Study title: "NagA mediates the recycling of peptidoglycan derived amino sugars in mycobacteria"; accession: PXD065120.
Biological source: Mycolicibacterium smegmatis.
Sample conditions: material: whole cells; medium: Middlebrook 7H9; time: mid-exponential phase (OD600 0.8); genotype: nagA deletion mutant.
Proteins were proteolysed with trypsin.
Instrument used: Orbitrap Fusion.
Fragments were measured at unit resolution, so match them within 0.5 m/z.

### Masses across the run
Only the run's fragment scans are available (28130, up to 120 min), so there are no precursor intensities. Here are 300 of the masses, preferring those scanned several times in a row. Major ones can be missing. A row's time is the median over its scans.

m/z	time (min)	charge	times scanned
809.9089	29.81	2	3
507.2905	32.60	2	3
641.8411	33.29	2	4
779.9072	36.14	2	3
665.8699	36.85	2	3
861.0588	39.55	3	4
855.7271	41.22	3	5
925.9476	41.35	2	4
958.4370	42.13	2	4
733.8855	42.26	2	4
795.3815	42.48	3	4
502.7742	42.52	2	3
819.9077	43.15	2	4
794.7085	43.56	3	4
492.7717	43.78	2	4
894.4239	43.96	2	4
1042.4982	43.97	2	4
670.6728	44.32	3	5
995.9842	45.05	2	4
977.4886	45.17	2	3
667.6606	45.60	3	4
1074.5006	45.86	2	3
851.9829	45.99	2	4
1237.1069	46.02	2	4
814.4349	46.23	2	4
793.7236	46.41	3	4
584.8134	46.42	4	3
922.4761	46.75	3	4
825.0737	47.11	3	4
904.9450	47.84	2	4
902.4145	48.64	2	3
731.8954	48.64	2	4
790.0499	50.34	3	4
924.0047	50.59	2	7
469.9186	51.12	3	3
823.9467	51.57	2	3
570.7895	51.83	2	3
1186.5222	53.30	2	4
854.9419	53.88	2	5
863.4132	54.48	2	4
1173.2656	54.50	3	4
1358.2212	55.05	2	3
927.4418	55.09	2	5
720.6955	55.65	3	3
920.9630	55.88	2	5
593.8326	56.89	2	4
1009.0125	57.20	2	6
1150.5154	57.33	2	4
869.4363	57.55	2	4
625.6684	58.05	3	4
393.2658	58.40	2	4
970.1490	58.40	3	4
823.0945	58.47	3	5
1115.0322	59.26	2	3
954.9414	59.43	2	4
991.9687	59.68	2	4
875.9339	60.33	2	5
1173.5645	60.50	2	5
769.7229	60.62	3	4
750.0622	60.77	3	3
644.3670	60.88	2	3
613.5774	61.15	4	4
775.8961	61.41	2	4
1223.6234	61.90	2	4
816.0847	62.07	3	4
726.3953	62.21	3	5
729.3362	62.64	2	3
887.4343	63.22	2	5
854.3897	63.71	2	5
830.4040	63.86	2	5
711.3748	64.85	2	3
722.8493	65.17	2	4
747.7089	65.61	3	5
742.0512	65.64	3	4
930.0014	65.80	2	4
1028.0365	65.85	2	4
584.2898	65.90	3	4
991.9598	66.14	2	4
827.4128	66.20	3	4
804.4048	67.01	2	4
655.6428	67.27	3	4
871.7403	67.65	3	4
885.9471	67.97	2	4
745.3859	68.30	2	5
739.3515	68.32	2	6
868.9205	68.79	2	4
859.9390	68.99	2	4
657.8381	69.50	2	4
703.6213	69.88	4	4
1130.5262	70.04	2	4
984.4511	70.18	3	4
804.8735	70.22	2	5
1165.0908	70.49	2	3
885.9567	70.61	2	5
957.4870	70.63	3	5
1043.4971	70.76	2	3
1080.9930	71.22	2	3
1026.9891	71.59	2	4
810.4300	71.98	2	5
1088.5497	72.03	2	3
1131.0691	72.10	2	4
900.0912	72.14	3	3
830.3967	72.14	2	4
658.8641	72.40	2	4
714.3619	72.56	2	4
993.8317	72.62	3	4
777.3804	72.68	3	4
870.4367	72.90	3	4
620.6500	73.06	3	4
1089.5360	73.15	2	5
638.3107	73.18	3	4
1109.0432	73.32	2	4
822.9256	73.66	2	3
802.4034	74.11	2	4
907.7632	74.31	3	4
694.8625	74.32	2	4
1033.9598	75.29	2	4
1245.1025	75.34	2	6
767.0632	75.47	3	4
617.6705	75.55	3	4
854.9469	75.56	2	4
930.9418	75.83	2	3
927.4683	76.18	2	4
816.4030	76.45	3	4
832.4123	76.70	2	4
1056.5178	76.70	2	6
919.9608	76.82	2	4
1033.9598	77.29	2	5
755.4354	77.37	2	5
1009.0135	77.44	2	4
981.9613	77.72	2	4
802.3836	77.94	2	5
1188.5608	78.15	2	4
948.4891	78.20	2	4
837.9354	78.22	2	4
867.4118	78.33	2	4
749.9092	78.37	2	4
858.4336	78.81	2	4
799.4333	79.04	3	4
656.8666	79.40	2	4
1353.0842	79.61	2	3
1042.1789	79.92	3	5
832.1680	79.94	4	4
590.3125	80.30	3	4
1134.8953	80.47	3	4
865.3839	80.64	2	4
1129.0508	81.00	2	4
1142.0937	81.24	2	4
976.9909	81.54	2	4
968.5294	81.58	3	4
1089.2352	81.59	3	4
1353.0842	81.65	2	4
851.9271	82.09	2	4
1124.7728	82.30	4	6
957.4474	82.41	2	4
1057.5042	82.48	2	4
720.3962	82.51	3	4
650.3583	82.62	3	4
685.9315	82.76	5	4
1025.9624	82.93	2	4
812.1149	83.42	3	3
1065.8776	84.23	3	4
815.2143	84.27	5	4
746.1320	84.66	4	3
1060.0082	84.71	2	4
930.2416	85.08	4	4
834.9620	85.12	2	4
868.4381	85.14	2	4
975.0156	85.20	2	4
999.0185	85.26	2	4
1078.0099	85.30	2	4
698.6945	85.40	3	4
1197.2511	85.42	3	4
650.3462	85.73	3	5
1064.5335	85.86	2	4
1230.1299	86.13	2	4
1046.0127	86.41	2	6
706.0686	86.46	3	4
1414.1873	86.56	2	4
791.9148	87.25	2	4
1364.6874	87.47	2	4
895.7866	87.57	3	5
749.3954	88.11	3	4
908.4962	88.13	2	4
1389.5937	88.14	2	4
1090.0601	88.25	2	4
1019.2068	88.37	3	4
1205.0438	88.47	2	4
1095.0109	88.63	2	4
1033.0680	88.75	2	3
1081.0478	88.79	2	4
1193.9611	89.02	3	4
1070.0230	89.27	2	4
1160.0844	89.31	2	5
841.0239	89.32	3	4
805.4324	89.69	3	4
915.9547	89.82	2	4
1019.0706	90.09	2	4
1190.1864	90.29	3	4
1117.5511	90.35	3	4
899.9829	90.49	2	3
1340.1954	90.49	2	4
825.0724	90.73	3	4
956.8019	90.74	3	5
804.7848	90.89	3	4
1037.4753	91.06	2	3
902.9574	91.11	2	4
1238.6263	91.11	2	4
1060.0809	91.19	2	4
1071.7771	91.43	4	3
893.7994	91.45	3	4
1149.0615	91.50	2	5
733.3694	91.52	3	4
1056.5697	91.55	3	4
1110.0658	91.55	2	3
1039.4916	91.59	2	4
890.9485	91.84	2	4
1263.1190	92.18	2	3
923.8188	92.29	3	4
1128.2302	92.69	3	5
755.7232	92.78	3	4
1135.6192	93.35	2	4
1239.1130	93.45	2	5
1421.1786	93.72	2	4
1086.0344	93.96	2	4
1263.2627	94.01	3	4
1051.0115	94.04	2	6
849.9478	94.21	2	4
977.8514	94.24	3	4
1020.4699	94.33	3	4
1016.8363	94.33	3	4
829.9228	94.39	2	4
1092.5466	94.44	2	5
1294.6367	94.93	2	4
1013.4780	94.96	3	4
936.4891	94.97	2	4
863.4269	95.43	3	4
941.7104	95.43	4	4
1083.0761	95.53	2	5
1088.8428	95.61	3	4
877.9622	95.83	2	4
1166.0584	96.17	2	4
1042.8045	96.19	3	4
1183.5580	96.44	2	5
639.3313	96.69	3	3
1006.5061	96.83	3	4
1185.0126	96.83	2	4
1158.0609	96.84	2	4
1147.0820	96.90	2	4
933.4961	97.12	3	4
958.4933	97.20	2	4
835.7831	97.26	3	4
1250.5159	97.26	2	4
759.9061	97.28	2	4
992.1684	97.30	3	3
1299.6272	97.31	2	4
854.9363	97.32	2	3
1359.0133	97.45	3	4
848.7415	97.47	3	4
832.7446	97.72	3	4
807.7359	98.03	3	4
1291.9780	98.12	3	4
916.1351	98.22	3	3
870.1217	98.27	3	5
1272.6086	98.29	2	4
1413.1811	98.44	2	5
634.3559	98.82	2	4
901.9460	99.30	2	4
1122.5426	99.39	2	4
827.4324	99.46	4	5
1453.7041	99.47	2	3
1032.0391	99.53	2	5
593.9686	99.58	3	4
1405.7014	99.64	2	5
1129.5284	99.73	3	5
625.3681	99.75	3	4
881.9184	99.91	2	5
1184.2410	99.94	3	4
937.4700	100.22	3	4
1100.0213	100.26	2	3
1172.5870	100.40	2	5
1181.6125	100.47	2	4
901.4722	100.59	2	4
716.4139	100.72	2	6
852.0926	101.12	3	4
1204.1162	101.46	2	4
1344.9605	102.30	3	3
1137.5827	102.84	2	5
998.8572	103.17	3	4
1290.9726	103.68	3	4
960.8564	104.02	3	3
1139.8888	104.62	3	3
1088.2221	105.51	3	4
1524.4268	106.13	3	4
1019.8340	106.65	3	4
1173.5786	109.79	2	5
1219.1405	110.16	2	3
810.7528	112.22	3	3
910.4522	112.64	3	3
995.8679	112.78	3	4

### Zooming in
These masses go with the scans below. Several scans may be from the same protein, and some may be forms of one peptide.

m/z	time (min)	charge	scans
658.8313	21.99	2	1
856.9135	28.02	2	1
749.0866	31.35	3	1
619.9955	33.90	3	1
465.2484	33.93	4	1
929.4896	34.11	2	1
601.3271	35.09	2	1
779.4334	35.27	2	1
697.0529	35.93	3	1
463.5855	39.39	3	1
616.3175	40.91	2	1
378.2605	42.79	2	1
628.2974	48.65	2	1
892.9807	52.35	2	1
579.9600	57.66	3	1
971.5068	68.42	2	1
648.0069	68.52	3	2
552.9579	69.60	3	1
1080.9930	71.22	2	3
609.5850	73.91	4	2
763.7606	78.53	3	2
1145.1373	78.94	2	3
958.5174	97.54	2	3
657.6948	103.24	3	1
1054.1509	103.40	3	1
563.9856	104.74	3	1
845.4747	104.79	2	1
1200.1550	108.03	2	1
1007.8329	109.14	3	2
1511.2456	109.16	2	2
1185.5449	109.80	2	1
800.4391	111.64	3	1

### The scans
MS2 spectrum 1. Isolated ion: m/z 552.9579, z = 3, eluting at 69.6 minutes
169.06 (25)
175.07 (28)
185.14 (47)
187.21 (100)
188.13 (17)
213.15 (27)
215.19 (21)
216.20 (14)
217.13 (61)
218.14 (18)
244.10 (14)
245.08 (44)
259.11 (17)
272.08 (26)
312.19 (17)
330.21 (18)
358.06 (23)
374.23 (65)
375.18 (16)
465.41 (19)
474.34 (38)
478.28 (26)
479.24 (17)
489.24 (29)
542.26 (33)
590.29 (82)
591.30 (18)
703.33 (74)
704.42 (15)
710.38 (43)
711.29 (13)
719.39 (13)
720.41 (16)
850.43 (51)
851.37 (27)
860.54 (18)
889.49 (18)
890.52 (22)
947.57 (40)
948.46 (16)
Identified fragments:
mz,ion
175.07,y(1) +R
374.23,y(3) +AQ
489.24,y(4) +D
245.08,y(4)^2
590.29,y(5) +T
703.33,y(6) +L
850.43,y(7) +F
947.57,y(8) +P
474.34,y(8)^2
213.15,b(2) +LV
542.26,b(5) +EEA
710.38,b(7) +PA
465.41,y(8)-H2O^2
185.14,a(2)
375.18,y(3)+i
591.30,y(5)+i
704.42,y(6)+i
711.29,b(7)+i
851.37,y(7)+i
948.46,y(8)+i
Putative peptide: LVEEAPAPFLTDAQR
Confidence in the match: high, 99%
Source protein: Biotin-dependent acyl-coenzyme A carboxylase alpha3 subunit (accA3, I7G6G9)

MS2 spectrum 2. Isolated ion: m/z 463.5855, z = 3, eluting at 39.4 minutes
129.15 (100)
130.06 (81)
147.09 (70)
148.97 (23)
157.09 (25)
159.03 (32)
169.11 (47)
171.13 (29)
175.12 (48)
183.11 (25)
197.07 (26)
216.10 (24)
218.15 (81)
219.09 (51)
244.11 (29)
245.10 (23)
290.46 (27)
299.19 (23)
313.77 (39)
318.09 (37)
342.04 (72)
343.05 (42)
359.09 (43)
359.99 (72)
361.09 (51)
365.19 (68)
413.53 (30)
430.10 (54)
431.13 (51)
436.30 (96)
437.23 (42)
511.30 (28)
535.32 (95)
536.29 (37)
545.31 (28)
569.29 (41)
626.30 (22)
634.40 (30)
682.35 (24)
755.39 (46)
Identified fragments:
mz,ion
147.09,y(1) +K
218.15,y(2) +A
365.19,y(3) +F
183.11,y(3)^2
436.30,y(4) +A
535.32,y(5) +V
634.40,y(6) +V
318.09,y(6)^2
197.07,b(2) +PV
511.30,b(5) +KDA
626.30,b(6) +D
313.77,b(6)^2
755.39,b(7) +E
129.15,y(1)-H2O
169.11,a(2)
536.29,y(5)+i
Putative peptide: PVKDADEVVAFAK
Confidence in the match: high, 99%
Source protein: Biotin-dependent acyl-coenzyme A carboxylase alpha3 subunit (accA3, I7G6G9)

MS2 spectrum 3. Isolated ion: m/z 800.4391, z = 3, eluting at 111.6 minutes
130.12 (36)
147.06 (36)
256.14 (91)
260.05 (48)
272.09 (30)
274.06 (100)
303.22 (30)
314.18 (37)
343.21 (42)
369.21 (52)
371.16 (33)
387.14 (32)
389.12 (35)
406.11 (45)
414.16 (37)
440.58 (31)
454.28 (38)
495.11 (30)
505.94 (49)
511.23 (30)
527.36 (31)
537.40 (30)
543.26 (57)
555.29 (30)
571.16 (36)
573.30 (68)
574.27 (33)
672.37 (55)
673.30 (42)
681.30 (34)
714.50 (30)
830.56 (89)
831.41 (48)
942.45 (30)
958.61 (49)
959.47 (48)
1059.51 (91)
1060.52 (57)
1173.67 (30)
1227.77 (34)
Identified fragments:
mz,ion
147.06,y(1) +K
260.05,y(2) +I
389.12,y(3) +E
573.30,y(5) +IA
672.37,y(6) +V
830.56,y(8) +GT
958.61,y(9) +Q
1059.51,y(10) +T
274.06,b(3) +DGT
387.14,b(4) +I
543.26,b(12)^2
272.09,y(8)-NH3^3
574.27,y(5)+i
831.41,y(8)+i
1060.52,y(10)+i
Putative peptide: DGTITGLAVEAGAAITQGTVIAEIK
Confidence in the match: fairly high, 90%
Source protein: Biotin-dependent acyl-coenzyme A carboxylase alpha3 subunit (accA3, I7G6G9)

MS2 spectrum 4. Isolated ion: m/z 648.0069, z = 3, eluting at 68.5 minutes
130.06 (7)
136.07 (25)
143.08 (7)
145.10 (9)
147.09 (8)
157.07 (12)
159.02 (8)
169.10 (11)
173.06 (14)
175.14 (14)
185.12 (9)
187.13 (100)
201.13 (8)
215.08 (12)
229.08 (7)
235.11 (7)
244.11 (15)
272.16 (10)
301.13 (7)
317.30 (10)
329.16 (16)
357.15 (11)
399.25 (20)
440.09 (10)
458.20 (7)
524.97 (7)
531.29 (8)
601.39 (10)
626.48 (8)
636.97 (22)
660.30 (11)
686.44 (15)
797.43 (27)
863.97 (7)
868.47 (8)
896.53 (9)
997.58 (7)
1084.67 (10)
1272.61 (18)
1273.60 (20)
Identified fragments:
mz,ion
175.14,y(1) +R
317.30,y(3) +AA
159.02,y(3)^2
531.29,y(5) +TI
660.30,y(6) +E
797.43,y(7) +H
399.25,y(7)^2
896.53,y(8) +V
997.58,y(9) +T
1084.67,y(10) +S
1272.61,y(12) +GM
636.97,y(12)^2
686.44,y(13)^2 +V
215.08,b(2) +TL
272.16,b(3) +G
458.20,b(5) +AD
157.07,y(1)-H2O
229.08,y(2)-NH3
187.13,a(2)
244.11,a(3)
Putative peptide: TLGADLVGMSTVHETIAAR
Confidence in the match: high, 99%
Source protein: Purine nucleoside phosphorylase (MSMEG_1701, A0QT39)

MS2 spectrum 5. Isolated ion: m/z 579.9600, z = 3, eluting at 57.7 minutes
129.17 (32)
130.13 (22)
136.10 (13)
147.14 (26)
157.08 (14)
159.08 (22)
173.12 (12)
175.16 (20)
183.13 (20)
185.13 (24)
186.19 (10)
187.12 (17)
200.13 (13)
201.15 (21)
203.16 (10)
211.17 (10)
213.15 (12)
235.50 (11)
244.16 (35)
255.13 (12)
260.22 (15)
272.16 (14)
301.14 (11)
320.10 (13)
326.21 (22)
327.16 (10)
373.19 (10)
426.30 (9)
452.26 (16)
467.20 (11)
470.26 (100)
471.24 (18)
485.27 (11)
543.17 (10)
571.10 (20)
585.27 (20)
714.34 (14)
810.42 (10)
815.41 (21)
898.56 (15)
Identified fragments:
mz,ion
175.16,y(1) +R
272.16,y(2) +P
373.19,y(3) +T
187.12,y(3)^2
470.26,y(4) +P
585.27,y(5) +D
714.34,y(6) +E
815.41,y(7) +T
185.13,b(2) +IA
485.27,b(5) +NGE
810.42,b(8) +PLD
255.13,y(2)-NH3
452.26,y(4)-H2O
467.20,b(5)-H2O
157.08,y(1)-H2O or a(2)
471.24,y(4)+i
Putative peptide: IANGEPLDITEDPTPR
Confidence in the match: high, 99%
Source protein: Biotin-dependent acyl-coenzyme A carboxylase alpha3 subunit (accA3, I7G6G9)

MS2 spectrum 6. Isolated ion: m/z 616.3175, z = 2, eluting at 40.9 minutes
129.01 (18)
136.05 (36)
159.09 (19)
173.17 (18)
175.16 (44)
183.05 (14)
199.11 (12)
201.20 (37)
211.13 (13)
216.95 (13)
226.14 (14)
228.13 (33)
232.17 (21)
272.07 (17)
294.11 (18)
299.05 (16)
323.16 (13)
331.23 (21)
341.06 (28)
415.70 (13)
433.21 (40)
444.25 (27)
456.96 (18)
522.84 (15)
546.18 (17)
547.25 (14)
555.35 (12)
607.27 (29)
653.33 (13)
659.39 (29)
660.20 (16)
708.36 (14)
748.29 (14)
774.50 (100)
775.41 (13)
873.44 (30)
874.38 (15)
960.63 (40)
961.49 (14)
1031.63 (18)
Identified fragments:
mz,ion
175.16,y(1) +R
232.17,y(2) +G
433.21,y(4) +SN
546.18,y(5) +I
659.39,y(6) +L
774.50,y(7) +D
873.44,y(8) +V
960.63,y(9) +S
1031.63,y(10) +A
201.20,b(2) +EA
272.07,b(3) +A
183.05,b(2)-H2O
341.06,b(4)-H2O
555.35,b(6)-H2O
173.17,a(2)
331.23,a(4)
607.27,p-H2O^2
660.20,y(6)+i
775.41,y(7)+i
874.38,y(8)+i
961.49,y(9)+i
Putative peptide: EAASVDLISNGR
Confidence in the match: high, 99%
Source protein: N5,N10-methylenetetrahydromethanopterin reductase-related protein (MSMEG_1996, A0QTX2)

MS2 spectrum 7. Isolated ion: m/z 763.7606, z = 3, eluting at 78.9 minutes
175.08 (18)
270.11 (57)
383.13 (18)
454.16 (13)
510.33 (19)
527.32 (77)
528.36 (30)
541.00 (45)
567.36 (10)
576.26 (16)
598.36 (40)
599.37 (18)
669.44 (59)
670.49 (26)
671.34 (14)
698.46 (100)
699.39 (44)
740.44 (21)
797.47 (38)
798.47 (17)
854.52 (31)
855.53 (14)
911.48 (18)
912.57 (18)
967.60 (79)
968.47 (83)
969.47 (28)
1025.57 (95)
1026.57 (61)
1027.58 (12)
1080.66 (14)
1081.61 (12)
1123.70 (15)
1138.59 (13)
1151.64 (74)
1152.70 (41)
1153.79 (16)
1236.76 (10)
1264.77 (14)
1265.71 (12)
Identified fragments:
mz,ion
175.08,y(1) +R
527.32,y(5)
598.36,y(6) +A
669.44,y(7) +A
740.44,y(8) +A
797.47,y(9) +G
854.52,y(10) +G
911.48,y(11) +G
968.47,y(12) +G
1025.57,y(13) +G
1138.59,y(14) +I
270.11,b(2) +RL
698.46,b(6)
967.60,b(9) +PGD
1080.66,b(10) +L
541.00,b(10)^2
1151.64,b(11) +A
576.26,b(11)^2
1264.77,b(12) +I
510.33,y(5)-NH3
567.36,b(5)-H2O
1123.70,a(11)
1236.76,a(12)
528.36,y(5)+i
599.37,y(6)+i
670.49,y(7)+i
699.39,b(6)+i
798.47,y(9)+i
855.53,y(10)+i
969.47,y(12)+i
1026.57,y(13)+i
1081.61,b(10)+i
1152.70,b(11)+i
1265.71,b(12)+i
Putative peptide: RLEVSLPGDLAIGGGGGAAAPGVVR
Confidence in the match: high, 99%
Source protein: Biotin-dependent acyl-coenzyme A carboxylase alpha3 subunit (accA3, I7G6G9)

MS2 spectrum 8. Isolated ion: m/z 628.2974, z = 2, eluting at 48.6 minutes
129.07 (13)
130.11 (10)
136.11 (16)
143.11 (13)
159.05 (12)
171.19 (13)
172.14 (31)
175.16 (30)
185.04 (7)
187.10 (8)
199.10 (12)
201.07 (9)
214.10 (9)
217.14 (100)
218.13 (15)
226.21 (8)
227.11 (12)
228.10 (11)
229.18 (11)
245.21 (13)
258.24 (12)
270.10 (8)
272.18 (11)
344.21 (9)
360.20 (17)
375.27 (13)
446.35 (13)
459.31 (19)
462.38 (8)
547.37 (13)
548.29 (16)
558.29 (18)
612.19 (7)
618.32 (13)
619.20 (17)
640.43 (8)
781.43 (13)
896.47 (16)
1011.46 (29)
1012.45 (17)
Identified fragments:
mz,ion
375.27,y(3) +VEK
446.35,y(4) +A
547.37,y(5) +T
618.32,y(6) +A
781.43,y(7) +Y
896.47,y(8) +D
1011.46,y(9) +D
245.21,b(2) +ML
360.20,b(3) +D
129.07,y(1)-H2O
258.24,y(2)-H2O
227.11,b(2)-H2O
217.14,a(2)
619.20,p-H2O^2
136.11,imm. Y
1012.45,y(9)+i
Putative peptide: MLDDYATAVEK
Confidence in the match: high, 99%
Source protein: N5,N10-methylenetetrahydromethanopterin reductase-related protein (MSMEG_1996, A0QTX2)

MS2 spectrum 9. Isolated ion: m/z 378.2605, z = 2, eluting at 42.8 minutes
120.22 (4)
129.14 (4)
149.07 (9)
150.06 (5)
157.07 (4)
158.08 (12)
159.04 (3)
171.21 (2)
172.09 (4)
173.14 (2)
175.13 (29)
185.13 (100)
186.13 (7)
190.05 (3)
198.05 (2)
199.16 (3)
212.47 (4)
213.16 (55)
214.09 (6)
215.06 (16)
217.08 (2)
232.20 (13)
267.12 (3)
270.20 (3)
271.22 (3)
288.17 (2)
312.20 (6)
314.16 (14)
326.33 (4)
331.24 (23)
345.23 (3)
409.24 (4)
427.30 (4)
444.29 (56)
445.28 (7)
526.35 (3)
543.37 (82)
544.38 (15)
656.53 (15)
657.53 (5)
Identified fragments:
mz,ion
175.13,y(1) +R
232.20,y(2) +G
331.24,y(3) +V
444.29,y(4) +L
543.37,y(5) +V
656.53,y(6) +L
213.16,b(2) +VL
312.20,b(3) +V
157.07,y(1)-H2O
158.08,y(1)-NH3
215.06,y(2)-NH3
314.16,y(3)-NH3
427.30,y(4)-NH3
526.35,y(5)-NH3
185.13,a(2)
445.28,y(4)+i
544.38,y(5)+i
657.53,y(6)+i
Putative peptide: VLVLVGR
Confidence in the match: fairly high, 90%
Competing matches: VLVVIGR, very low, 10%
More than one sequence is compatible with the scan.
Source protein: Purine nucleoside phosphorylase (MSMEG_1701, A0QT39)

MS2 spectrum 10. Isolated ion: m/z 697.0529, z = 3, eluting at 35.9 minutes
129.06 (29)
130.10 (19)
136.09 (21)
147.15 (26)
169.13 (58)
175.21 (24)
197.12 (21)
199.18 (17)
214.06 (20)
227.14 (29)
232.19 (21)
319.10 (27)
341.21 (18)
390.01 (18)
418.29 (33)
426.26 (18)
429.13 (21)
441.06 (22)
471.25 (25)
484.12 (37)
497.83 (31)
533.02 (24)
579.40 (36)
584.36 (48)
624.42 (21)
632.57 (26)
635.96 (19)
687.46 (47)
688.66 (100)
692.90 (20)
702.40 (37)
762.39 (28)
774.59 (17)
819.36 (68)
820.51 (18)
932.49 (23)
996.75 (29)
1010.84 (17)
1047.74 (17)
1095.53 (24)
Identified fragments:
mz,ion
147.15,y(1) +K
418.29,y(4) +ATV
762.39,y(8)
819.36,y(9) +G
932.49,y(10) +I
1095.53,y(11) +Y
996.75,y(19)^2
197.12,b(2) +PV
227.14,b(4)^2 +QK
687.46,b(6) +PH
497.83,b(9)^2 +PPI
579.40,b(10)^2 +Y
635.96,b(11)^2 +I
129.06,y(1)-H2O
169.13,a(2)
692.90,b(13)^2 or y(14)-H2O^2
136.09,imm. Y
820.51,y(9)+i
Putative peptide: PVQKPHPPIYIGGASEATVK
Confidence in the match: high, 99%
Source protein: N5,N10-methylenetetrahydromethanopterin reductase-related protein (MSMEG_1996, A0QTX2)

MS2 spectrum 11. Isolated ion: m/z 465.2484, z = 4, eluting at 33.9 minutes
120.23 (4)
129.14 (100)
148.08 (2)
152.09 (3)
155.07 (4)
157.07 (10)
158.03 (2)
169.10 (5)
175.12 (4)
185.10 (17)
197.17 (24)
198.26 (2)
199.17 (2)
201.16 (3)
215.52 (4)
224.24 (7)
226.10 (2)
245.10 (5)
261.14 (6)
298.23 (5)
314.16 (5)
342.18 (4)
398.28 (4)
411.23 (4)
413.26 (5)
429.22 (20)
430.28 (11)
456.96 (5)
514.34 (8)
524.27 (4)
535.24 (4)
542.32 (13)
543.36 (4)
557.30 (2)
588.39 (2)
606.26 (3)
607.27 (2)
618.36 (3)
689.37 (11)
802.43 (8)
Identified fragments:
mz,ion
175.12,y(1) +R
342.18,b(3) +GFH
429.22,b(4) +S
542.32,b(5) +L
157.07,y(1)-H2O
411.23,b(4)-H2O
524.27,b(5)-H2O
314.16,a(3)
120.23,imm. F
Putative peptide: GFHSLVIAEHSHIPASR
Confidence in the match: fairly high, 90%
Source protein: N5,N10-methylenetetrahydromethanopterin reductase-related protein (MSMEG_1996, A0QTX2)

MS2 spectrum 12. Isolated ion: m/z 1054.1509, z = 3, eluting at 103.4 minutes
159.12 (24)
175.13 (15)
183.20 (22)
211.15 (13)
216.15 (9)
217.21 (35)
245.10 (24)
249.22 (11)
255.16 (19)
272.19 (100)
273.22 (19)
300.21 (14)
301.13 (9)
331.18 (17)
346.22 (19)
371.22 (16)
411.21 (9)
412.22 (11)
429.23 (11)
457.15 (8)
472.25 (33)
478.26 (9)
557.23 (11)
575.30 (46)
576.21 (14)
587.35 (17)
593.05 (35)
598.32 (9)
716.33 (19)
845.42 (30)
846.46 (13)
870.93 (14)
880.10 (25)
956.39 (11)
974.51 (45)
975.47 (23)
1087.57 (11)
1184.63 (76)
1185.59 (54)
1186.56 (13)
Identified fragments:
mz,ion
175.13,y(1) +R
272.19,y(2) +P
371.22,y(3) +V
472.25,y(4) +T
587.35,y(5) +D
716.33,y(6) +E
974.51,y(8) +EE
1087.57,y(9) +I
1184.63,y(10) +P
593.05,y(10)^2
880.10,y(16)^2
300.21,b(2) +WI
429.23,b(3) +E
255.16,y(2)-NH3
956.39,y(8)-H2O
870.93,y(16)-H2O^2
411.21,b(3)-H2O
845.42,y(7) or b(6)
159.12,imm. W
975.47,y(8)+i
1185.59,y(10)+i
Putative peptide: WIETEWNNTVEPFTGGDPIEEEDTVPR
Confidence in the match: high, 99%
Source protein: Biotin-dependent acyl-coenzyme A carboxylase alpha3 subunit (accA3, I7G6G9)

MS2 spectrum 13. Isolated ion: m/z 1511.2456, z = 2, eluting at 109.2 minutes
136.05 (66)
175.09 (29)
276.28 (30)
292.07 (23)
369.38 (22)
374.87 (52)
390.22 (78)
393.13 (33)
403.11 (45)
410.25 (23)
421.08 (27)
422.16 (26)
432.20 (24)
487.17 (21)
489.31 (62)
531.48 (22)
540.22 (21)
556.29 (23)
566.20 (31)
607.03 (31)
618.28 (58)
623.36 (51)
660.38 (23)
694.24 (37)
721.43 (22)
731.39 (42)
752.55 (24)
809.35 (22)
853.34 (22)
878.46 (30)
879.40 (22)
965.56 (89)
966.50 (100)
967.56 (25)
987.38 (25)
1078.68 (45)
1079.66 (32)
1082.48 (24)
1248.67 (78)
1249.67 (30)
Identified fragments:
mz,ion
175.09,y(1) +R
276.28,y(2) +T
390.22,y(3) +N
489.31,y(4) +V
618.28,y(5) +E
731.39,y(6) +L
878.46,y(7) +F
965.56,y(8) +S
1078.68,y(9) +I
1248.67,y(11) +GL
421.08,b(4)
403.11,b(4)-H2O
566.20,b(5)-H2O
694.24,b(7)-H2O
853.34,b(9)-NH3
393.13,a(4)
556.29,a(5)
136.05,imm. Y
1079.66,y(9)+i
1249.67,y(11)+i
Putative peptide: EAGYYGAGTVEYLVGQDGLISFLEVNTR
Confidence in the match: fairly high, 90%
Source protein: Biotin-dependent acyl-coenzyme A carboxylase alpha3 subunit (accA3, I7G6G9)

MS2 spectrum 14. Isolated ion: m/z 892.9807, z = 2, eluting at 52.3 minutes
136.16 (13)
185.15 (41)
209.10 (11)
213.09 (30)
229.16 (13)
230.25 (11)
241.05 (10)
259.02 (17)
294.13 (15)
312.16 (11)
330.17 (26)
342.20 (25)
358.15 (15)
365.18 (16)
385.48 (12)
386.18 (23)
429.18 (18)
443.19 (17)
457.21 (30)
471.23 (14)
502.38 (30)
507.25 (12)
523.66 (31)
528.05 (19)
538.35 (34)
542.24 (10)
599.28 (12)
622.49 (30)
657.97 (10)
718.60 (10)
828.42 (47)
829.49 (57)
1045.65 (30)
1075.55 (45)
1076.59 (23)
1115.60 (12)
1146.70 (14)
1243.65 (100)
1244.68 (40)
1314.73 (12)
Against scan 1, the neutral mass is about 128.09 Da heavier. Recurring here: that scan's b(2) and b(5). Moved by the same mass, divided by the ion's charge: scan 1's y(3) to 502.38 (y(4) here), y(8) to 1075.55 (y(9) here), y(8)^2 to 538.35 (y(9)^2 here).
Identified fragments:
mz,ion
502.38,y(4)
1075.55,y(9)
538.35,y(9)^2
1146.70,y(10) +A
1243.65,y(11) +P
622.49,y(11)^2
1314.73,y(12) +A
657.97,y(12)^2
213.09,b(2) +LV
342.20,b(3) +E
471.23,b(4) +E
542.24,b(5) +A
599.28,y(5)-H2O
185.15,a(2)
443.19,a(4)
1076.59,y(9)+i
1244.68,y(11)+i
Putative peptide: LVEEAPAPFLTDAQRK
Confidence in the match: high, 99%
Source protein: Biotin-dependent acyl-coenzyme A carboxylase alpha3 subunit (accA3, I7G6G9)

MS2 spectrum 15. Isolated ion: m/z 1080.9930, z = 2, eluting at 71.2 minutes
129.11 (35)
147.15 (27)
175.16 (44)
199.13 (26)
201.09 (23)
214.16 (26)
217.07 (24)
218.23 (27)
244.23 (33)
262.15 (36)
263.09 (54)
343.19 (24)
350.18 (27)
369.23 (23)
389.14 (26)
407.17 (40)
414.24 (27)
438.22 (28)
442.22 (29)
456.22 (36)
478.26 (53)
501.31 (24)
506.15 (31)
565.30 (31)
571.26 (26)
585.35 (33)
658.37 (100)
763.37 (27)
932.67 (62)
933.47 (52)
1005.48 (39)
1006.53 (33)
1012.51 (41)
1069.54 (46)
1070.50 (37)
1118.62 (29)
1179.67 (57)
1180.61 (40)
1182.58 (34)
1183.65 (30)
Identified fragments:
mz,ion
147.15,y(1) +K
218.23,y(2) +A
478.26,y(4) +M(+15.99)L
565.30,y(5) +S
1012.51,y(9)
1069.54,y(10) +G
1182.58,y(11) +I
263.09,b(2) +M(+15.99)D
350.18,b(3) +S
407.17,b(4) +G
506.15,b(5) +V
129.11,y(1)-H2O
201.09,y(2)-NH3
389.14,b(4)-H2O
1070.50,y(10)+i
1183.65,y(11)+i
Putative peptide: M(+15.99)DSGVETGSVIGGQFDSM(+15.99)LAK
Confidence in the match: high, 99%
Source protein: Biotin-dependent acyl-coenzyme A carboxylase alpha3 subunit (accA3, I7G6G9)

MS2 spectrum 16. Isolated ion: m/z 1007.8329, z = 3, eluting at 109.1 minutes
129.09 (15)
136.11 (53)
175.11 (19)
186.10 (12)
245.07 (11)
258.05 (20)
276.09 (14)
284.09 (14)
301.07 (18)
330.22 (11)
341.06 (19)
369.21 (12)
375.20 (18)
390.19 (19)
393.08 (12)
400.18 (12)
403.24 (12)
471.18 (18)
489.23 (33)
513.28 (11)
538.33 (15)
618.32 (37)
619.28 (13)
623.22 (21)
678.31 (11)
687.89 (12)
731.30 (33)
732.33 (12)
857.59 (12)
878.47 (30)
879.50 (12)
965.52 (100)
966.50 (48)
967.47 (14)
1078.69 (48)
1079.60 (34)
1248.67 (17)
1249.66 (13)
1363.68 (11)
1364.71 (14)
The same neutral mass as scan 13, at another charge and at about the same time. The peaks in common include scan 13's y(3), y(4), y(5), y(6), y(7), y(8), y(9) and y(11).
Identified fragments:
mz,ion
175.11,y(1) +R
276.09,y(2) +T
390.19,y(3) +N
489.23,y(4) +V
245.07,y(4)^2
618.32,y(5) +E
731.30,y(6) +L
878.47,y(7) +F
965.52,y(8) +S
1078.69,y(9) +I
1248.67,y(11) +GL
1363.68,y(12) +D
258.05,b(3) +EAG
687.89,b(13)^2
471.18,y(4)-H2O
403.24,b(4)-H2O
623.22,b(6)-H2O
1364.71,b(26)-H2O^2
136.11,imm. Y
619.28,y(5)+i
732.33,y(6)+i
879.50,y(7)+i
966.50,y(8)+i
1079.60,y(9)+i
1249.66,y(11)+i
Putative peptide: EAGYYGAGTVEYLVGQDGLISFLEVNTR
Confidence in the match: fairly high, 90%
Source protein: Biotin-dependent acyl-coenzyme A carboxylase alpha3 subunit (accA3, I7G6G9)

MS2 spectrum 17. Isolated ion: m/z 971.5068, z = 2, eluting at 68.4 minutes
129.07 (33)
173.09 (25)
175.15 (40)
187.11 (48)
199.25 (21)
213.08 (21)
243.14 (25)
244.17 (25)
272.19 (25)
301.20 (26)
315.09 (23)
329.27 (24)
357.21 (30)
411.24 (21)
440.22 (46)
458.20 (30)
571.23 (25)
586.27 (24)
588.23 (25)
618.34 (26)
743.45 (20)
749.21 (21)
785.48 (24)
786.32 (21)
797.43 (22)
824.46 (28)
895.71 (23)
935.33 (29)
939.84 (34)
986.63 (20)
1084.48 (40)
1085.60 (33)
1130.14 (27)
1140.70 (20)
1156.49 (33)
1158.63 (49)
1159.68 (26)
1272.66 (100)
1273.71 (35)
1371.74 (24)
The same neutral mass as scan 4, in a different charge state and at about the same time. The peaks in common include scan 4's b(3), b(5), y(1), y(7), y(10) and y(12).
Identified fragments:
mz,ion
175.15,y(1) +R
797.43,y(7)
1084.48,y(10) +STV
1272.66,y(12) +GM
1371.74,y(13) +V
272.19,b(3) +TLG
458.20,b(5) +AD
571.23,b(6) +L
440.22,b(5)-H2O
187.11,a(2)
244.17,a(3)
1085.60,y(10)+i
1273.71,y(12)+i
Putative peptide: TLGADLVGMSTVHETIAAR
Confidence in the match: fairly high, 90%
Source protein: Purine nucleoside phosphorylase (MSMEG_1701, A0QT39)

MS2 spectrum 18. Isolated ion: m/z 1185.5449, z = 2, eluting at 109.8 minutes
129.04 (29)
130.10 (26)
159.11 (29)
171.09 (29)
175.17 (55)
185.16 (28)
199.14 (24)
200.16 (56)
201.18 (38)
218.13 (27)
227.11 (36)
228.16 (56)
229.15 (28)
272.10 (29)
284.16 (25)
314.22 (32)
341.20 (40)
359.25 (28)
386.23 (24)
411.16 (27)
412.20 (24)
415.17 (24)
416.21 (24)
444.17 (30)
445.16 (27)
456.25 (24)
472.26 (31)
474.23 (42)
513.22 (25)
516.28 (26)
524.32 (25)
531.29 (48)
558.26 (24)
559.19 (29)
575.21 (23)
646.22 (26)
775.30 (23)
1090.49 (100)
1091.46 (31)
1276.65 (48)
Identified fragments:
mz,ion
175.17,y(1) +R
474.23,y(4) +PSD
575.21,y(5) +T
646.22,y(6) +A
775.30,y(7) +E
1090.49,y(10) +PFA
1276.65,y(11) +W
200.16,b(3) +AAG
272.10,y(2)-H2O
359.25,y(3)-H2O
456.25,y(4)-H2O
558.26,y(5)-NH3
444.17,b(5)-H2O
516.28,b(6)-NH3
159.11,imm. W
1091.46,y(10)+i
Putative peptide: AAGFDAVEFWWPFAEATPSDR
Confidence in the match: fairly high, 90%
Source protein: Hydroxypyruvate isomerase, putative (MSMEG_5478, A0R3H8)

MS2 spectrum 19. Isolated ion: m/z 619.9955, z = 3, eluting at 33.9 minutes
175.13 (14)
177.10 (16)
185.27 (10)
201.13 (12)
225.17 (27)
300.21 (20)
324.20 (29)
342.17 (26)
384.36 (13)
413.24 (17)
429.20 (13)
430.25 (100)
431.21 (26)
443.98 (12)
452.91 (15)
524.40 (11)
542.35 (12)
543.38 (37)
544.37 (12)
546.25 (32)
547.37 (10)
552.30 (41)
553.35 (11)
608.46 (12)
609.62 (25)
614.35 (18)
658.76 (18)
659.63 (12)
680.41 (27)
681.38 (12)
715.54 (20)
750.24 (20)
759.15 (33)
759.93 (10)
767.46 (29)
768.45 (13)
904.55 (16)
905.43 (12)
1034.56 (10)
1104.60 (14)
The same neutral mass as scan 11, in a different charge state and at about the same time. The peaks in common include that scan's b(3), b(4), b(5) and y(1).
Identified fragments:
mz,ion
175.13,y(1) +R
430.25,y(4) +PAS
543.38,y(5) +I
680.41,y(6) +H
767.46,y(7) +S
384.36,y(7)^2
904.55,y(8) +H
452.91,y(8)^2
1104.60,y(10) +AE
609.62,y(11)^2 +I
715.54,y(13)^2 +LV
759.15,y(14)^2 +S
552.30,y(15)^3 +H
342.17,b(3) +GFH
429.20,b(4) +S
542.35,b(5) +L
546.25,b(10)^2
324.20,b(3)-H2O
177.10,a(2)
413.24,b(8)^2 or y(4)-NH3
658.76,y(12)^2 or b(12)^2
614.35,p-H2O^3
431.21,y(4)+i
544.37,y(5)+i
681.38,y(6)+i
768.45,y(7)+i
Putative peptide: GFHSLVIAEHSHIPASR
Confidence in the match: high, 99%
Source protein: N5,N10-methylenetetrahydromethanopterin reductase-related protein (MSMEG_1996, A0QTX2)

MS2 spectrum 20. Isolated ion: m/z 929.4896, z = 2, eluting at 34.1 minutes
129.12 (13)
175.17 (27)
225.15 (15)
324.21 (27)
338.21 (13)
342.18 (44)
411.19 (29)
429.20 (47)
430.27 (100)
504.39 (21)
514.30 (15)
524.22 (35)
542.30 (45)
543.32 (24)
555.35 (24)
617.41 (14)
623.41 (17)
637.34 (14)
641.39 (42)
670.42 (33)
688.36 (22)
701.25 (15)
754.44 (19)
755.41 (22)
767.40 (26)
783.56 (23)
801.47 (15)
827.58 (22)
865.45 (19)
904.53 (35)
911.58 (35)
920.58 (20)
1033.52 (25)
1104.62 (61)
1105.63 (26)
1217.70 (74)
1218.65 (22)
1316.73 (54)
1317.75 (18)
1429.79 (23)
Same neutral mass as scan 19, in a different charge state and at about the same time. Recurring here: scan 19's b(4), b(5), y(1), y(4), y(5), y(7), y(8) and y(10).
Identified fragments:
mz,ion
175.17,y(1) +R
430.27,y(4) +PAS
543.32,y(5) +I
767.40,y(7) +SH
904.53,y(8) +H
1033.52,y(9) +E
1104.62,y(10) +A
1217.70,y(11) +I
1316.73,y(12) +V
1429.79,y(13) +L
827.58,y(15)^2 +HS
342.18,b(3) +GFH
429.20,b(4) +S
542.30,b(5) +L
641.39,b(6) +V
754.44,b(7) +I
324.21,b(3)-H2O
411.19,b(4)-H2O
524.22,b(5)-H2O
623.41,b(6)-H2O
514.30,a(5)
920.58,p-H2O^2
1105.63,y(10)+i
1218.65,y(11)+i
1317.75,y(12)+i
Putative peptide: GFHSLVIAEHSHIPASR
Confidence in the match: high, 99%
Source protein: N5,N10-methylenetetrahydromethanopterin reductase-related protein (MSMEG_1996, A0QTX2)

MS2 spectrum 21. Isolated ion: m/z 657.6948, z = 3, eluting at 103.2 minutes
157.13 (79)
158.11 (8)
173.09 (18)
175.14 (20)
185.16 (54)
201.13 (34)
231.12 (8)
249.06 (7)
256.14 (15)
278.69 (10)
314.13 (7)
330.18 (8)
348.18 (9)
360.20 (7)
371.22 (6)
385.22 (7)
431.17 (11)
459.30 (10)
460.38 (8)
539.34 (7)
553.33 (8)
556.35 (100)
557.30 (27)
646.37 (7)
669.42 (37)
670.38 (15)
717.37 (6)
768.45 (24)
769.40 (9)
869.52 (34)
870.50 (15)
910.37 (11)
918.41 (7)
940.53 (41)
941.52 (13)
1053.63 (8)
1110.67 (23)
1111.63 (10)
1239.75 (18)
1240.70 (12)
Identified fragments:
mz,ion
175.14,y(1) +R
459.30,y(3) +FH
556.35,y(4) +P
278.69,y(4)^2
669.42,y(5) +I
768.45,y(6) +V
869.52,y(7) +T
940.53,y(8) +A
1053.63,y(9) +L
1110.67,y(10) +G
371.22,y(10)^3
1239.75,y(11) +E
185.16,b(2) +AL
256.14,b(3) +A
385.22,b(4) +E
918.41,b(9)
539.34,y(4)-NH3
157.13,a(2) or y(1)-H2O
557.30,y(4)+i
670.38,y(5)+i
769.40,y(6)+i
870.50,y(7)+i
941.52,y(8)+i
1111.63,y(10)+i
1240.70,y(11)+i
Putative peptide: ALAEFTVEGLATVIPFHR
Confidence in the match: high, 99%
Source protein: Biotin-dependent acyl-coenzyme A carboxylase alpha3 subunit (accA3, I7G6G9)

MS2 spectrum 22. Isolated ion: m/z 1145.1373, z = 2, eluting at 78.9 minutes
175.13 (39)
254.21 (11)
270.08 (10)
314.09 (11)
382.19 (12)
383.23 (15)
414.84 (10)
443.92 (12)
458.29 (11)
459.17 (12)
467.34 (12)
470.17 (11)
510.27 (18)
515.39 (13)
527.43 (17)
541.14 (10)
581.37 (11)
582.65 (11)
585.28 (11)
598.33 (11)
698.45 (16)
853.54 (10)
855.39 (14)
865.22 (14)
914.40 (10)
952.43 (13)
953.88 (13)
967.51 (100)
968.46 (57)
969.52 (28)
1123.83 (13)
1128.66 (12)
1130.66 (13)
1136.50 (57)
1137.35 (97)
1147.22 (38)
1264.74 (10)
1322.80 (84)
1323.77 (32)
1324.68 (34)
Same neutral mass as scan 7, in a different charge state and at about the same time. Shared peaks include that scan's b(2), b(6), b(9), b(12), y(1), y(5) and y(6).
Identified fragments:
mz,ion
175.13,y(1) +R
527.43,y(5)
598.33,y(6) +A
1322.80,y(16)
270.08,b(2) +RL
585.28,b(5) +EVS
698.45,b(6) +L
967.51,b(9) +PGD
1264.74,b(12) +LAI
510.27,y(5)-NH3
581.37,y(6)-NH3
382.19,b(3)-NH3
1136.50,p-H2O^2
1323.77,y(16)+i
Putative peptide: RLEVSLPGDLAIGGGGGAAAPGVVR
Confidence in the match: fairly high, 90%
Source protein: Biotin-dependent acyl-coenzyme A carboxylase alpha3 subunit (accA3, I7G6G9)

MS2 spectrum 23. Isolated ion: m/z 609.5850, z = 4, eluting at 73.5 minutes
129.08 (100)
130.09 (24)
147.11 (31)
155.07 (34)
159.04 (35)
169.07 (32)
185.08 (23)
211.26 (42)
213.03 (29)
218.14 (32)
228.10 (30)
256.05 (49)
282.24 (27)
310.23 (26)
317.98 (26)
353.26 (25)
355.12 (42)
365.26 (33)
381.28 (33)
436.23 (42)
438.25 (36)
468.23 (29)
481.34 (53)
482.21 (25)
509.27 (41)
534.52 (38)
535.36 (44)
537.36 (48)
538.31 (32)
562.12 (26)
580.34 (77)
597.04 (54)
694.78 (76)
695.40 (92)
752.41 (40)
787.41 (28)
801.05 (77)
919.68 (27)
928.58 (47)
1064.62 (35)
Against scan 2, the neutral mass is about 1046.58 Da heavier. The peaks in common include that scan's y(1), y(2), y(3), y(4), y(5) and y(6)^2.
Identified fragments:
mz,ion
147.11,y(1) +K
218.14,y(2) +A
365.26,y(3) +F
436.23,y(4) +A
535.36,y(5) +V
317.98,y(6)^2 +V
1064.62,y(10)
597.04,y(11)^2 +K
694.78,y(13)^2 +PV
752.41,y(14)^2 +D
801.05,y(15)^2 +P
534.52,y(15)^3
928.58,y(18)^2 +PGT
185.08,b(4)^2
481.34,b(5) +L
580.34,b(6) +V
129.08,y(1)-H2O
562.12,y(16)-H2O^3
919.68,y(18)-H2O^2
Putative peptide: AKAPLVPGTPDPVKDADEVVAFAK
Confidence in the match: high, 99%
Source protein: Biotin-dependent acyl-coenzyme A carboxylase alpha3 subunit (accA3, I7G6G9)

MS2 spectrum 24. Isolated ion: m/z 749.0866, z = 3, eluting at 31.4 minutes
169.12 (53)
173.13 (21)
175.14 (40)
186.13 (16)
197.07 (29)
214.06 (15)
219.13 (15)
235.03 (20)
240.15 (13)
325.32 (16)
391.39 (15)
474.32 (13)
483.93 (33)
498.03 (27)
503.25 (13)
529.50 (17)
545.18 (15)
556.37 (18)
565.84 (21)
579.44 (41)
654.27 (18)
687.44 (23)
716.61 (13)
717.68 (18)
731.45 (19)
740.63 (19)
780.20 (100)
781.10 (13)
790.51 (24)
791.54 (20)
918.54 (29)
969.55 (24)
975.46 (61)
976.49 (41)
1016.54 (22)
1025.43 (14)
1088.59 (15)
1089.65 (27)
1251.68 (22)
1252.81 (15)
Against scan 10, the neutral mass is about 156.10 Da heavier. Recurring here: scan 10's b(2), b(6), b(9)^2 and b(10)^2. Shifted by that mass: scan 10's y(8) to 918.54 (y(9) here), y(9) to 975.46 (y(10) here), y(10) to 1088.59 (y(11) here), y(11) to 1251.68 (y(12) here).
Identified fragments:
mz,ion
175.14,y(1) +R
503.25,y(4) +TVK
790.51,y(7) +SEA
918.54,y(9) +GA
975.46,y(10) +G
1088.59,y(11) +I
545.18,y(11)^2
1251.68,y(12) +Y
731.45,y(14)^2 +PI
780.20,y(15)^2 +P
1025.43,y(19)^2
197.07,b(2) +PV
325.32,b(3) +Q
687.44,b(6) +KPH
498.03,b(9)^2 +PPI
579.44,b(10)^2 +Y
556.37,y(5)-H2O
169.12,a(2)
1016.54,y(19)-NH3^2 or y(19)-H2O^2
976.49,y(10)+i
1252.81,y(12)+i
Putative peptide: PVQKPHPPIYIGGASEATVKR
Confidence in the match: high, 99%
Source protein: N5,N10-methylenetetrahydromethanopterin reductase-related protein (MSMEG_1996, A0QTX2)

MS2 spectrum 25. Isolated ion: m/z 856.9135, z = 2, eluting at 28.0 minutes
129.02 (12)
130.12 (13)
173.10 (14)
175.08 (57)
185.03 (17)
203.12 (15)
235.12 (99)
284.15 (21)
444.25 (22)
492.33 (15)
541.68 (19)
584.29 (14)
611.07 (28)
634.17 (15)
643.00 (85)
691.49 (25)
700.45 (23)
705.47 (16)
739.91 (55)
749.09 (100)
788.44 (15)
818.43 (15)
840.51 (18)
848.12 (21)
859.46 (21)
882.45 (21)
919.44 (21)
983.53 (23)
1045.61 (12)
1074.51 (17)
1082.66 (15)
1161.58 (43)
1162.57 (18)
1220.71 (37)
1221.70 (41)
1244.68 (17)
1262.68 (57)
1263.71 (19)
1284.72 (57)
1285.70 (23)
Identified fragments:
mz,ion
175.08,y(1) +R
788.44,y(8)
859.46,y(9) +A
1074.51,y(11) +SQ
1161.58,y(12) +S
1262.68,y(13) +T
749.09,y(15)^2 +PH
1244.68,y(13)-H2O
691.49,y(14)-H2O^2
739.91,y(15)-H2O^2
700.45,y(14)^2 or y(7)-NH3
848.12,p-H2O^2
1162.57,y(12)+i
1263.71,y(13)+i
Putative peptide: TDPHTSSQAAATAIADR
Confidence in the match: high, 99%
Source protein: Purine nucleoside phosphorylase (MSMEG_1701, A0QT39)

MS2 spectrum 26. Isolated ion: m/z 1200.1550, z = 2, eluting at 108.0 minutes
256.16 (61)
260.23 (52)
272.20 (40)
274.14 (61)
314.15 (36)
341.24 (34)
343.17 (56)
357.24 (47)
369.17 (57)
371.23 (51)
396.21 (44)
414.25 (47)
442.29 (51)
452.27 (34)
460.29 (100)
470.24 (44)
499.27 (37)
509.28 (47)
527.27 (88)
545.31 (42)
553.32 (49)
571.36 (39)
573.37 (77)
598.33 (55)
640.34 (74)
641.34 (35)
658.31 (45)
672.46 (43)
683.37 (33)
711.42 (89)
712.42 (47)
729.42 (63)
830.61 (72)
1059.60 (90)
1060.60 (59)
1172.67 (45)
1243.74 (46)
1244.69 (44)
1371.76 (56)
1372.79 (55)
The same neutral mass as scan 3, in a different charge state, but 4 min earlier. Recurring here: that scan's b(3), y(2), y(5), y(6), y(8) and y(10).
Identified fragments:
mz,ion
260.23,y(2) +IK
460.29,y(4) +AE
573.37,y(5) +I
672.46,y(6) +V
830.61,y(8) +GT
1059.60,y(10) +TQ
1172.67,y(11) +I
1243.74,y(12) +A
1371.76,y(14) +GA
274.14,b(3) +DGT
545.31,b(6) +ITG
658.31,b(7) +L
729.42,b(8) +A
256.16,b(3)-H2O
369.17,b(4)-H2O
470.24,b(5)-H2O
527.27,b(6)-H2O
640.34,b(7)-H2O
711.42,b(8)-H2O
641.34,b(7)-H2O+i
712.42,b(8)-H2O+i
1060.60,y(10)+i
1244.69,y(12)+i
1372.79,y(14)+i
Putative peptide: DGTITGLAVEAGAAITQGTVIAEIK
Confidence in the match: high, 99%
Source protein: Biotin-dependent acyl-coenzyme A carboxylase alpha3 subunit (accA3, I7G6G9)

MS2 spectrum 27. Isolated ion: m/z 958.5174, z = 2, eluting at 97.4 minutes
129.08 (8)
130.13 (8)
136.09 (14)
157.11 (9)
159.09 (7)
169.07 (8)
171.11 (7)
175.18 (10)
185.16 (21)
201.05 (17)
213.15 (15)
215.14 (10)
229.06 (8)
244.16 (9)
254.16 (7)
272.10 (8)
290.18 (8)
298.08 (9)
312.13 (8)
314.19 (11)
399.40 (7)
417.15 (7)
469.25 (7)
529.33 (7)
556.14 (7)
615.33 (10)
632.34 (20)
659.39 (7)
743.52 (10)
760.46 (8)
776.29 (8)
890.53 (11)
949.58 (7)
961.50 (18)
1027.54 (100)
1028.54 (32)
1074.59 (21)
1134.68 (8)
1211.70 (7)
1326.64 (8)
Identified fragments:
mz,ion
175.18,y(1) +R
632.34,y(5)
760.46,y(6) +Q
1027.54,y(9) +PAV
1211.70,y(11) +AL
1326.64,y(12) +D
213.15,b(2) +LV
776.29,b(7)
157.11,y(1)-H2O
615.33,y(5)-NH3
185.16,a(2)
949.58,p-H2O^2
1028.54,y(9)+i
Putative peptide: LVFTEDALPAVQPVNFR
Confidence in the match: high, 99%
Source protein: Helix-turn-helix motif (MSMEG_5136, A0R2J4)

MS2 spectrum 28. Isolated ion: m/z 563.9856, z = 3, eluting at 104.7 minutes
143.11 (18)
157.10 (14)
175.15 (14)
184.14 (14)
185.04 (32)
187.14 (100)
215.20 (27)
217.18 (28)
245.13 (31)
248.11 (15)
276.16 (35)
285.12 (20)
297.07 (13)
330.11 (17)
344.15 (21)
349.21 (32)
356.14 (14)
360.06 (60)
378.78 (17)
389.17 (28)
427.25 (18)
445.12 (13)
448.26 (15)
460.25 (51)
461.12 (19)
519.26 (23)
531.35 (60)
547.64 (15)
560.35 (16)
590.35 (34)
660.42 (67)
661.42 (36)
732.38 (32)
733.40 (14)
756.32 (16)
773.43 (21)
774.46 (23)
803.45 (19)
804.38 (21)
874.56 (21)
Identified fragments:
mz,ion
248.11,y(2) +TK
349.21,y(3) +T
175.15,y(3)^2
448.26,y(4) +V
519.26,y(5) +A
590.35,y(6) +A
661.42,y(7) +A
732.38,y(8) +A
803.45,y(9) +A
215.20,b(2) +TL
330.11,b(3) +D
427.25,b(4) +P
774.46,b(7) +FVT
756.32,b(7)-H2O
187.14,a(2)
733.40,y(8)+i
Putative peptide: TLDPFVTLAAAAAVTTK
Confidence in the match: high, 99%
Source protein: N5,N10-methylenetetrahydromethanopterin reductase-related protein (MSMEG_1996, A0QTX2)

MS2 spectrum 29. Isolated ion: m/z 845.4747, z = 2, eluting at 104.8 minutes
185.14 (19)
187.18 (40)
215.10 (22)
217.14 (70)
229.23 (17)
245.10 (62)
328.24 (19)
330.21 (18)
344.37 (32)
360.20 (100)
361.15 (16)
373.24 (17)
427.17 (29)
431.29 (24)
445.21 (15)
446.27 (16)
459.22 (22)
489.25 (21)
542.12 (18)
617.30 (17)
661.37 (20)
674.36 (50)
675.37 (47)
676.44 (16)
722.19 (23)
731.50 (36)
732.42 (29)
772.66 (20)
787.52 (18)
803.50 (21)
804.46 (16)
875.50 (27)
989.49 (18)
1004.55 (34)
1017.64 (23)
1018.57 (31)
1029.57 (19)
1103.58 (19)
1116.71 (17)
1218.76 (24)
Same neutral mass as scan 28, in a different charge state and at about the same time. Recurring here: scan 28's b(2), b(3), b(4), y(7), y(8) and y(9).
Identified fragments:
mz,ion
661.37,y(7)
732.42,y(8) +A
803.50,y(9) +A
459.22,y(10)^2 +L
1017.64,y(11) +T
1116.71,y(12) +V
215.10,b(2) +TL
330.21,b(3) +D
427.17,b(4) +P
1029.57,b(10)
431.29,y(4)-NH3
187.18,a(2)
Putative peptide: TLDPFVTLAAAAAVTTK
Confidence in the match: high, 99%
Source protein: N5,N10-methylenetetrahydromethanopterin reductase-related protein (MSMEG_1996, A0QTX2)

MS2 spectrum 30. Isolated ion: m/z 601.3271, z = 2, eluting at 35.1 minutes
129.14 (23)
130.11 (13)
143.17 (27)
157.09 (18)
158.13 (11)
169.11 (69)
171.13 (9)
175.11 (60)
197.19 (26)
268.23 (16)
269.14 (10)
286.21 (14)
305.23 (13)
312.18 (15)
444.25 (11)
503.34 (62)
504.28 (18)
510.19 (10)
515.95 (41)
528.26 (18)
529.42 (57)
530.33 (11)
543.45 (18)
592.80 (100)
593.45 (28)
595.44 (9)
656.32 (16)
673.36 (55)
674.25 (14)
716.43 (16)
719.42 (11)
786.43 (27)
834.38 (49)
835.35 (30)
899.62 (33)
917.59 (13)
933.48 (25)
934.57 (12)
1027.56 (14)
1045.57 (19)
Identified fragments:
mz,ion
175.11,y(1) +R
529.42,y(4) +LLQ
917.59,y(7) +C(+57.02)LD
1045.57,y(8) +Q
673.36,b(5)
786.43,b(6) +L
899.62,b(7) +L
1027.56,b(8) +Q
157.09,y(1)-H2O
286.21,y(2)-NH3
268.23,b(2)-NH3
656.32,b(5)-NH3
129.14,a(1)
592.80,p-H2O^2
530.33,y(4)+i
674.25,b(5)+i
Putative peptide: RQC(+57.02)LDLLQR
Confidence in the match: high, 99%
Source protein: Helix-turn-helix motif (MSMEG_5136, A0R2J4)

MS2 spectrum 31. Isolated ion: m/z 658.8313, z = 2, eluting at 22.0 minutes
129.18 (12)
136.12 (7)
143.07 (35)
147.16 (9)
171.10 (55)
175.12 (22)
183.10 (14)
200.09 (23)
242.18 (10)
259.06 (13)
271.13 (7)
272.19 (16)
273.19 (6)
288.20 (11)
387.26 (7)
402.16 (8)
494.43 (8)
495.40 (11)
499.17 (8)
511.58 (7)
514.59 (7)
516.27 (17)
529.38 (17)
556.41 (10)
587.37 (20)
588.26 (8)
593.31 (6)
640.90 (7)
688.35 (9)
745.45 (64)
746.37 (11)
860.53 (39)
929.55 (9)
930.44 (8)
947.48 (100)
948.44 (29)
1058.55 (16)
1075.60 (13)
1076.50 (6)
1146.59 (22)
Identified fragments:
mz,ion
175.12,y(1) +R
288.20,y(2) +L
402.16,y(3) +N
516.27,y(4) +N
587.37,y(5) +A
688.35,y(6) +T
745.45,y(7) +G
860.53,y(8) +D
947.48,y(9) +S
1075.60,y(10) +Q
1146.59,y(11) +A
171.10,b(2) +VA
242.18,b(3) +A
271.13,y(2)-NH3
499.17,y(4)-NH3
929.55,y(9)-H2O
1058.55,y(10)-NH3
529.38,y(10)-H2O^2
143.07,a(2)
588.26,y(5)+i
746.37,y(7)+i
948.44,y(9)+i
1076.50,y(10)+i
Putative peptide: VAAQSDGTANNLR
Confidence in the match: high, 99%
Source protein: Hydroxypyruvate isomerase, putative (MSMEG_5478, A0R3H8)

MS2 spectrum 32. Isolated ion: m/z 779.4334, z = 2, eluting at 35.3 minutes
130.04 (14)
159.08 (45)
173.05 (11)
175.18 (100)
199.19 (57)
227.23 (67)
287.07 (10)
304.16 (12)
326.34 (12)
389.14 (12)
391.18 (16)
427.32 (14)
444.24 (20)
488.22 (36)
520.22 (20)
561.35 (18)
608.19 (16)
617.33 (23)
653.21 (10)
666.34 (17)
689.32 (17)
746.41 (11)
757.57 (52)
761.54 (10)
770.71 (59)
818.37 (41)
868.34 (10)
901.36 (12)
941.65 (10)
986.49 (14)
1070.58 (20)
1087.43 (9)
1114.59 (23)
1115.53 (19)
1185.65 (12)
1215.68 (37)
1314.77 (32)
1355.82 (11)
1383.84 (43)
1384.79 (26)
Identified fragments:
mz,ion
175.18,y(1) +R
304.16,y(2) +E
488.22,y(4) +AL
617.33,y(5) +E
746.41,y(6) +E
666.34,y(12)^2
227.23,b(2) +LI
326.34,b(3) +V
427.32,b(4) +T
941.65,b(9)
1070.58,b(10) +E
1383.84,b(13) +ALE
287.07,y(2)-NH3
986.49,y(8)-NH3
1114.59,y(10)-NH3
199.19,a(2)
1355.82,a(13)
770.71,p-H2O^2
1115.53,y(10)-NH3+i
1384.79,b(13)+i
Putative peptide: LIVTGATREEALER
Confidence in the match: high, 99%
Source protein: Biotin-dependent acyl-coenzyme A carboxylase alpha3 subunit (accA3, I7G6G9)

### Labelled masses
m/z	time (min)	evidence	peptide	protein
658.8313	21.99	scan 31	VAAQSDGTANNLR	Hydroxypyruvate isomerase, putative (A0R3H8)
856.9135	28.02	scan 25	TDPHTSSQAAATAIADR	Purine nucleoside phosphorylase (A0QT39)
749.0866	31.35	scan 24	PVQKPHPPIYIGGASEATVKR	N5,N10-methylenetetrahydromethanopterin reductase-related protein (A0QTX2)
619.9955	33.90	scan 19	GFHSLVIAEHSHIPASR	N5,N10-methylenetetrahydromethanopterin reductase-related protein (A0QTX2)
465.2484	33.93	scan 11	GFHSLVIAEHSHIPASR	N5,N10-methylenetetrahydromethanopterin reductase-related protein (A0QTX2)
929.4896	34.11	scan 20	GFHSLVIAEHSHIPASR	N5,N10-methylenetetrahydromethanopterin reductase-related protein (A0QTX2)
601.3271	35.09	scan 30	RQC(+57.02)LDLLQR	Helix-turn-helix motif (A0R2J4)
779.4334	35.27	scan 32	LIVTGATREEALER	accA3
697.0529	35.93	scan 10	PVQKPHPPIYIGGASEATVK	N5,N10-methylenetetrahydromethanopterin reductase-related protein (A0QTX2)
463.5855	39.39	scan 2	PVKDADEVVAFAK	accA3
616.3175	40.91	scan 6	EAASVDLISNGR	N5,N10-methylenetetrahydromethanopterin reductase-related protein (A0QTX2)
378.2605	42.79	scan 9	VLVLVGR	Purine nucleoside phosphorylase (A0QT39)
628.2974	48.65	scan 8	MLDDYATAVEK	N5,N10-methylenetetrahydromethanopterin reductase-related protein (A0QTX2)
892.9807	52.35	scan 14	LVEEAPAPFLTDAQRK	accA3
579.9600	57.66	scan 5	IANGEPLDITEDPTPR	accA3
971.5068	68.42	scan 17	TLGADLVGMSTVHETIAAR	Purine nucleoside phosphorylase (A0QT39)
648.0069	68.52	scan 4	TLGADLVGMSTVHETIAAR	Purine nucleoside phosphorylase (A0QT39)
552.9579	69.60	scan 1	LVEEAPAPFLTDAQR	accA3
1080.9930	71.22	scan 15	M(+15.99)DSGVETGSVIGGQFDSM(+15.99)LAK	accA3
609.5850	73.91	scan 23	AKAPLVPGTPDPVKDADEVVAFAK	accA3
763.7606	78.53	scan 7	RLEVSLPGDLAIGGGGGAAAPGVVR	accA3
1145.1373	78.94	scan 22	RLEVSLPGDLAIGGGGGAAAPGVVR	accA3
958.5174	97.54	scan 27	LVFTEDALPAVQPVNFR	Helix-turn-helix motif (A0R2J4)
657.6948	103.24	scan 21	ALAEFTVEGLATVIPFHR	accA3
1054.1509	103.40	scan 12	WIETEWNNTVEPFTGGDPIEEEDTVPR	accA3
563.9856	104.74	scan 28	TLDPFVTLAAAAAVTTK	N5,N10-methylenetetrahydromethanopterin reductase-related protein (A0QTX2)
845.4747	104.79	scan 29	TLDPFVTLAAAAAVTTK	N5,N10-methylenetetrahydromethanopterin reductase-related protein (A0QTX2)
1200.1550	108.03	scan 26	DGTITGLAVEAGAAITQGTVIAEIK	accA3
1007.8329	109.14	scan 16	EAGYYGAGTVEYLVGQDGLISFLEVNTR	accA3
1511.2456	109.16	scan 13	EAGYYGAGTVEYLVGQDGLISFLEVNTR	accA3
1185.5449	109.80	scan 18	AAGFDAVEFWWPFAEATPSDR	Hydroxypyruvate isomerase, putative (A0R3H8)
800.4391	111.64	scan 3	DGTITGLAVEAGAAITQGTVIAEIK	accA3

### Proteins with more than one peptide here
- Scans 1, 2, 3, 5, 7, 12, 13, 14, 15, 16, 21, 22, 23, 26 and 32: 12 peptides of Biotin-dependent acyl-coenzyme A carboxylase alpha3 subunit (accA3, I7G6G9). These scans cover residues 133-156, 245-260, 272-299, 322-337, 374-408, 412-429, 450-476, 487-511 and 574-598 of its 598 residues.
- Scans 4, 9, 17 and 25: 3 peptides of Purine nucleoside phosphorylase (MSMEG_1701, A0QT39). These scans cover residues 2-18, 78-84 and 195-213 of its 264 residues.
- Scans 6, 8, 10, 11, 19, 20, 24, 28 and 29: 6 peptides of N5,N10-methylenetetrahydromethanopterin reductase-related protein (MSMEG_1996, A0QTX2). These scans cover residues 38-54, 71-87, 108-119, 181-201 and 274-284 of its 287 residues.
- Scans 18 and 31: 2 peptides of Hydroxypyruvate isomerase, putative (MSMEG_5478, A0R3H8). These scans cover residues 28-48 and 174-186 of its 277 residues.
- Scans 27 and 30: 2 peptides of Helix-turn-helix motif (MSMEG_5136, A0R2J4). These scans cover residues 13-21 and 27-43 of its 150 residues.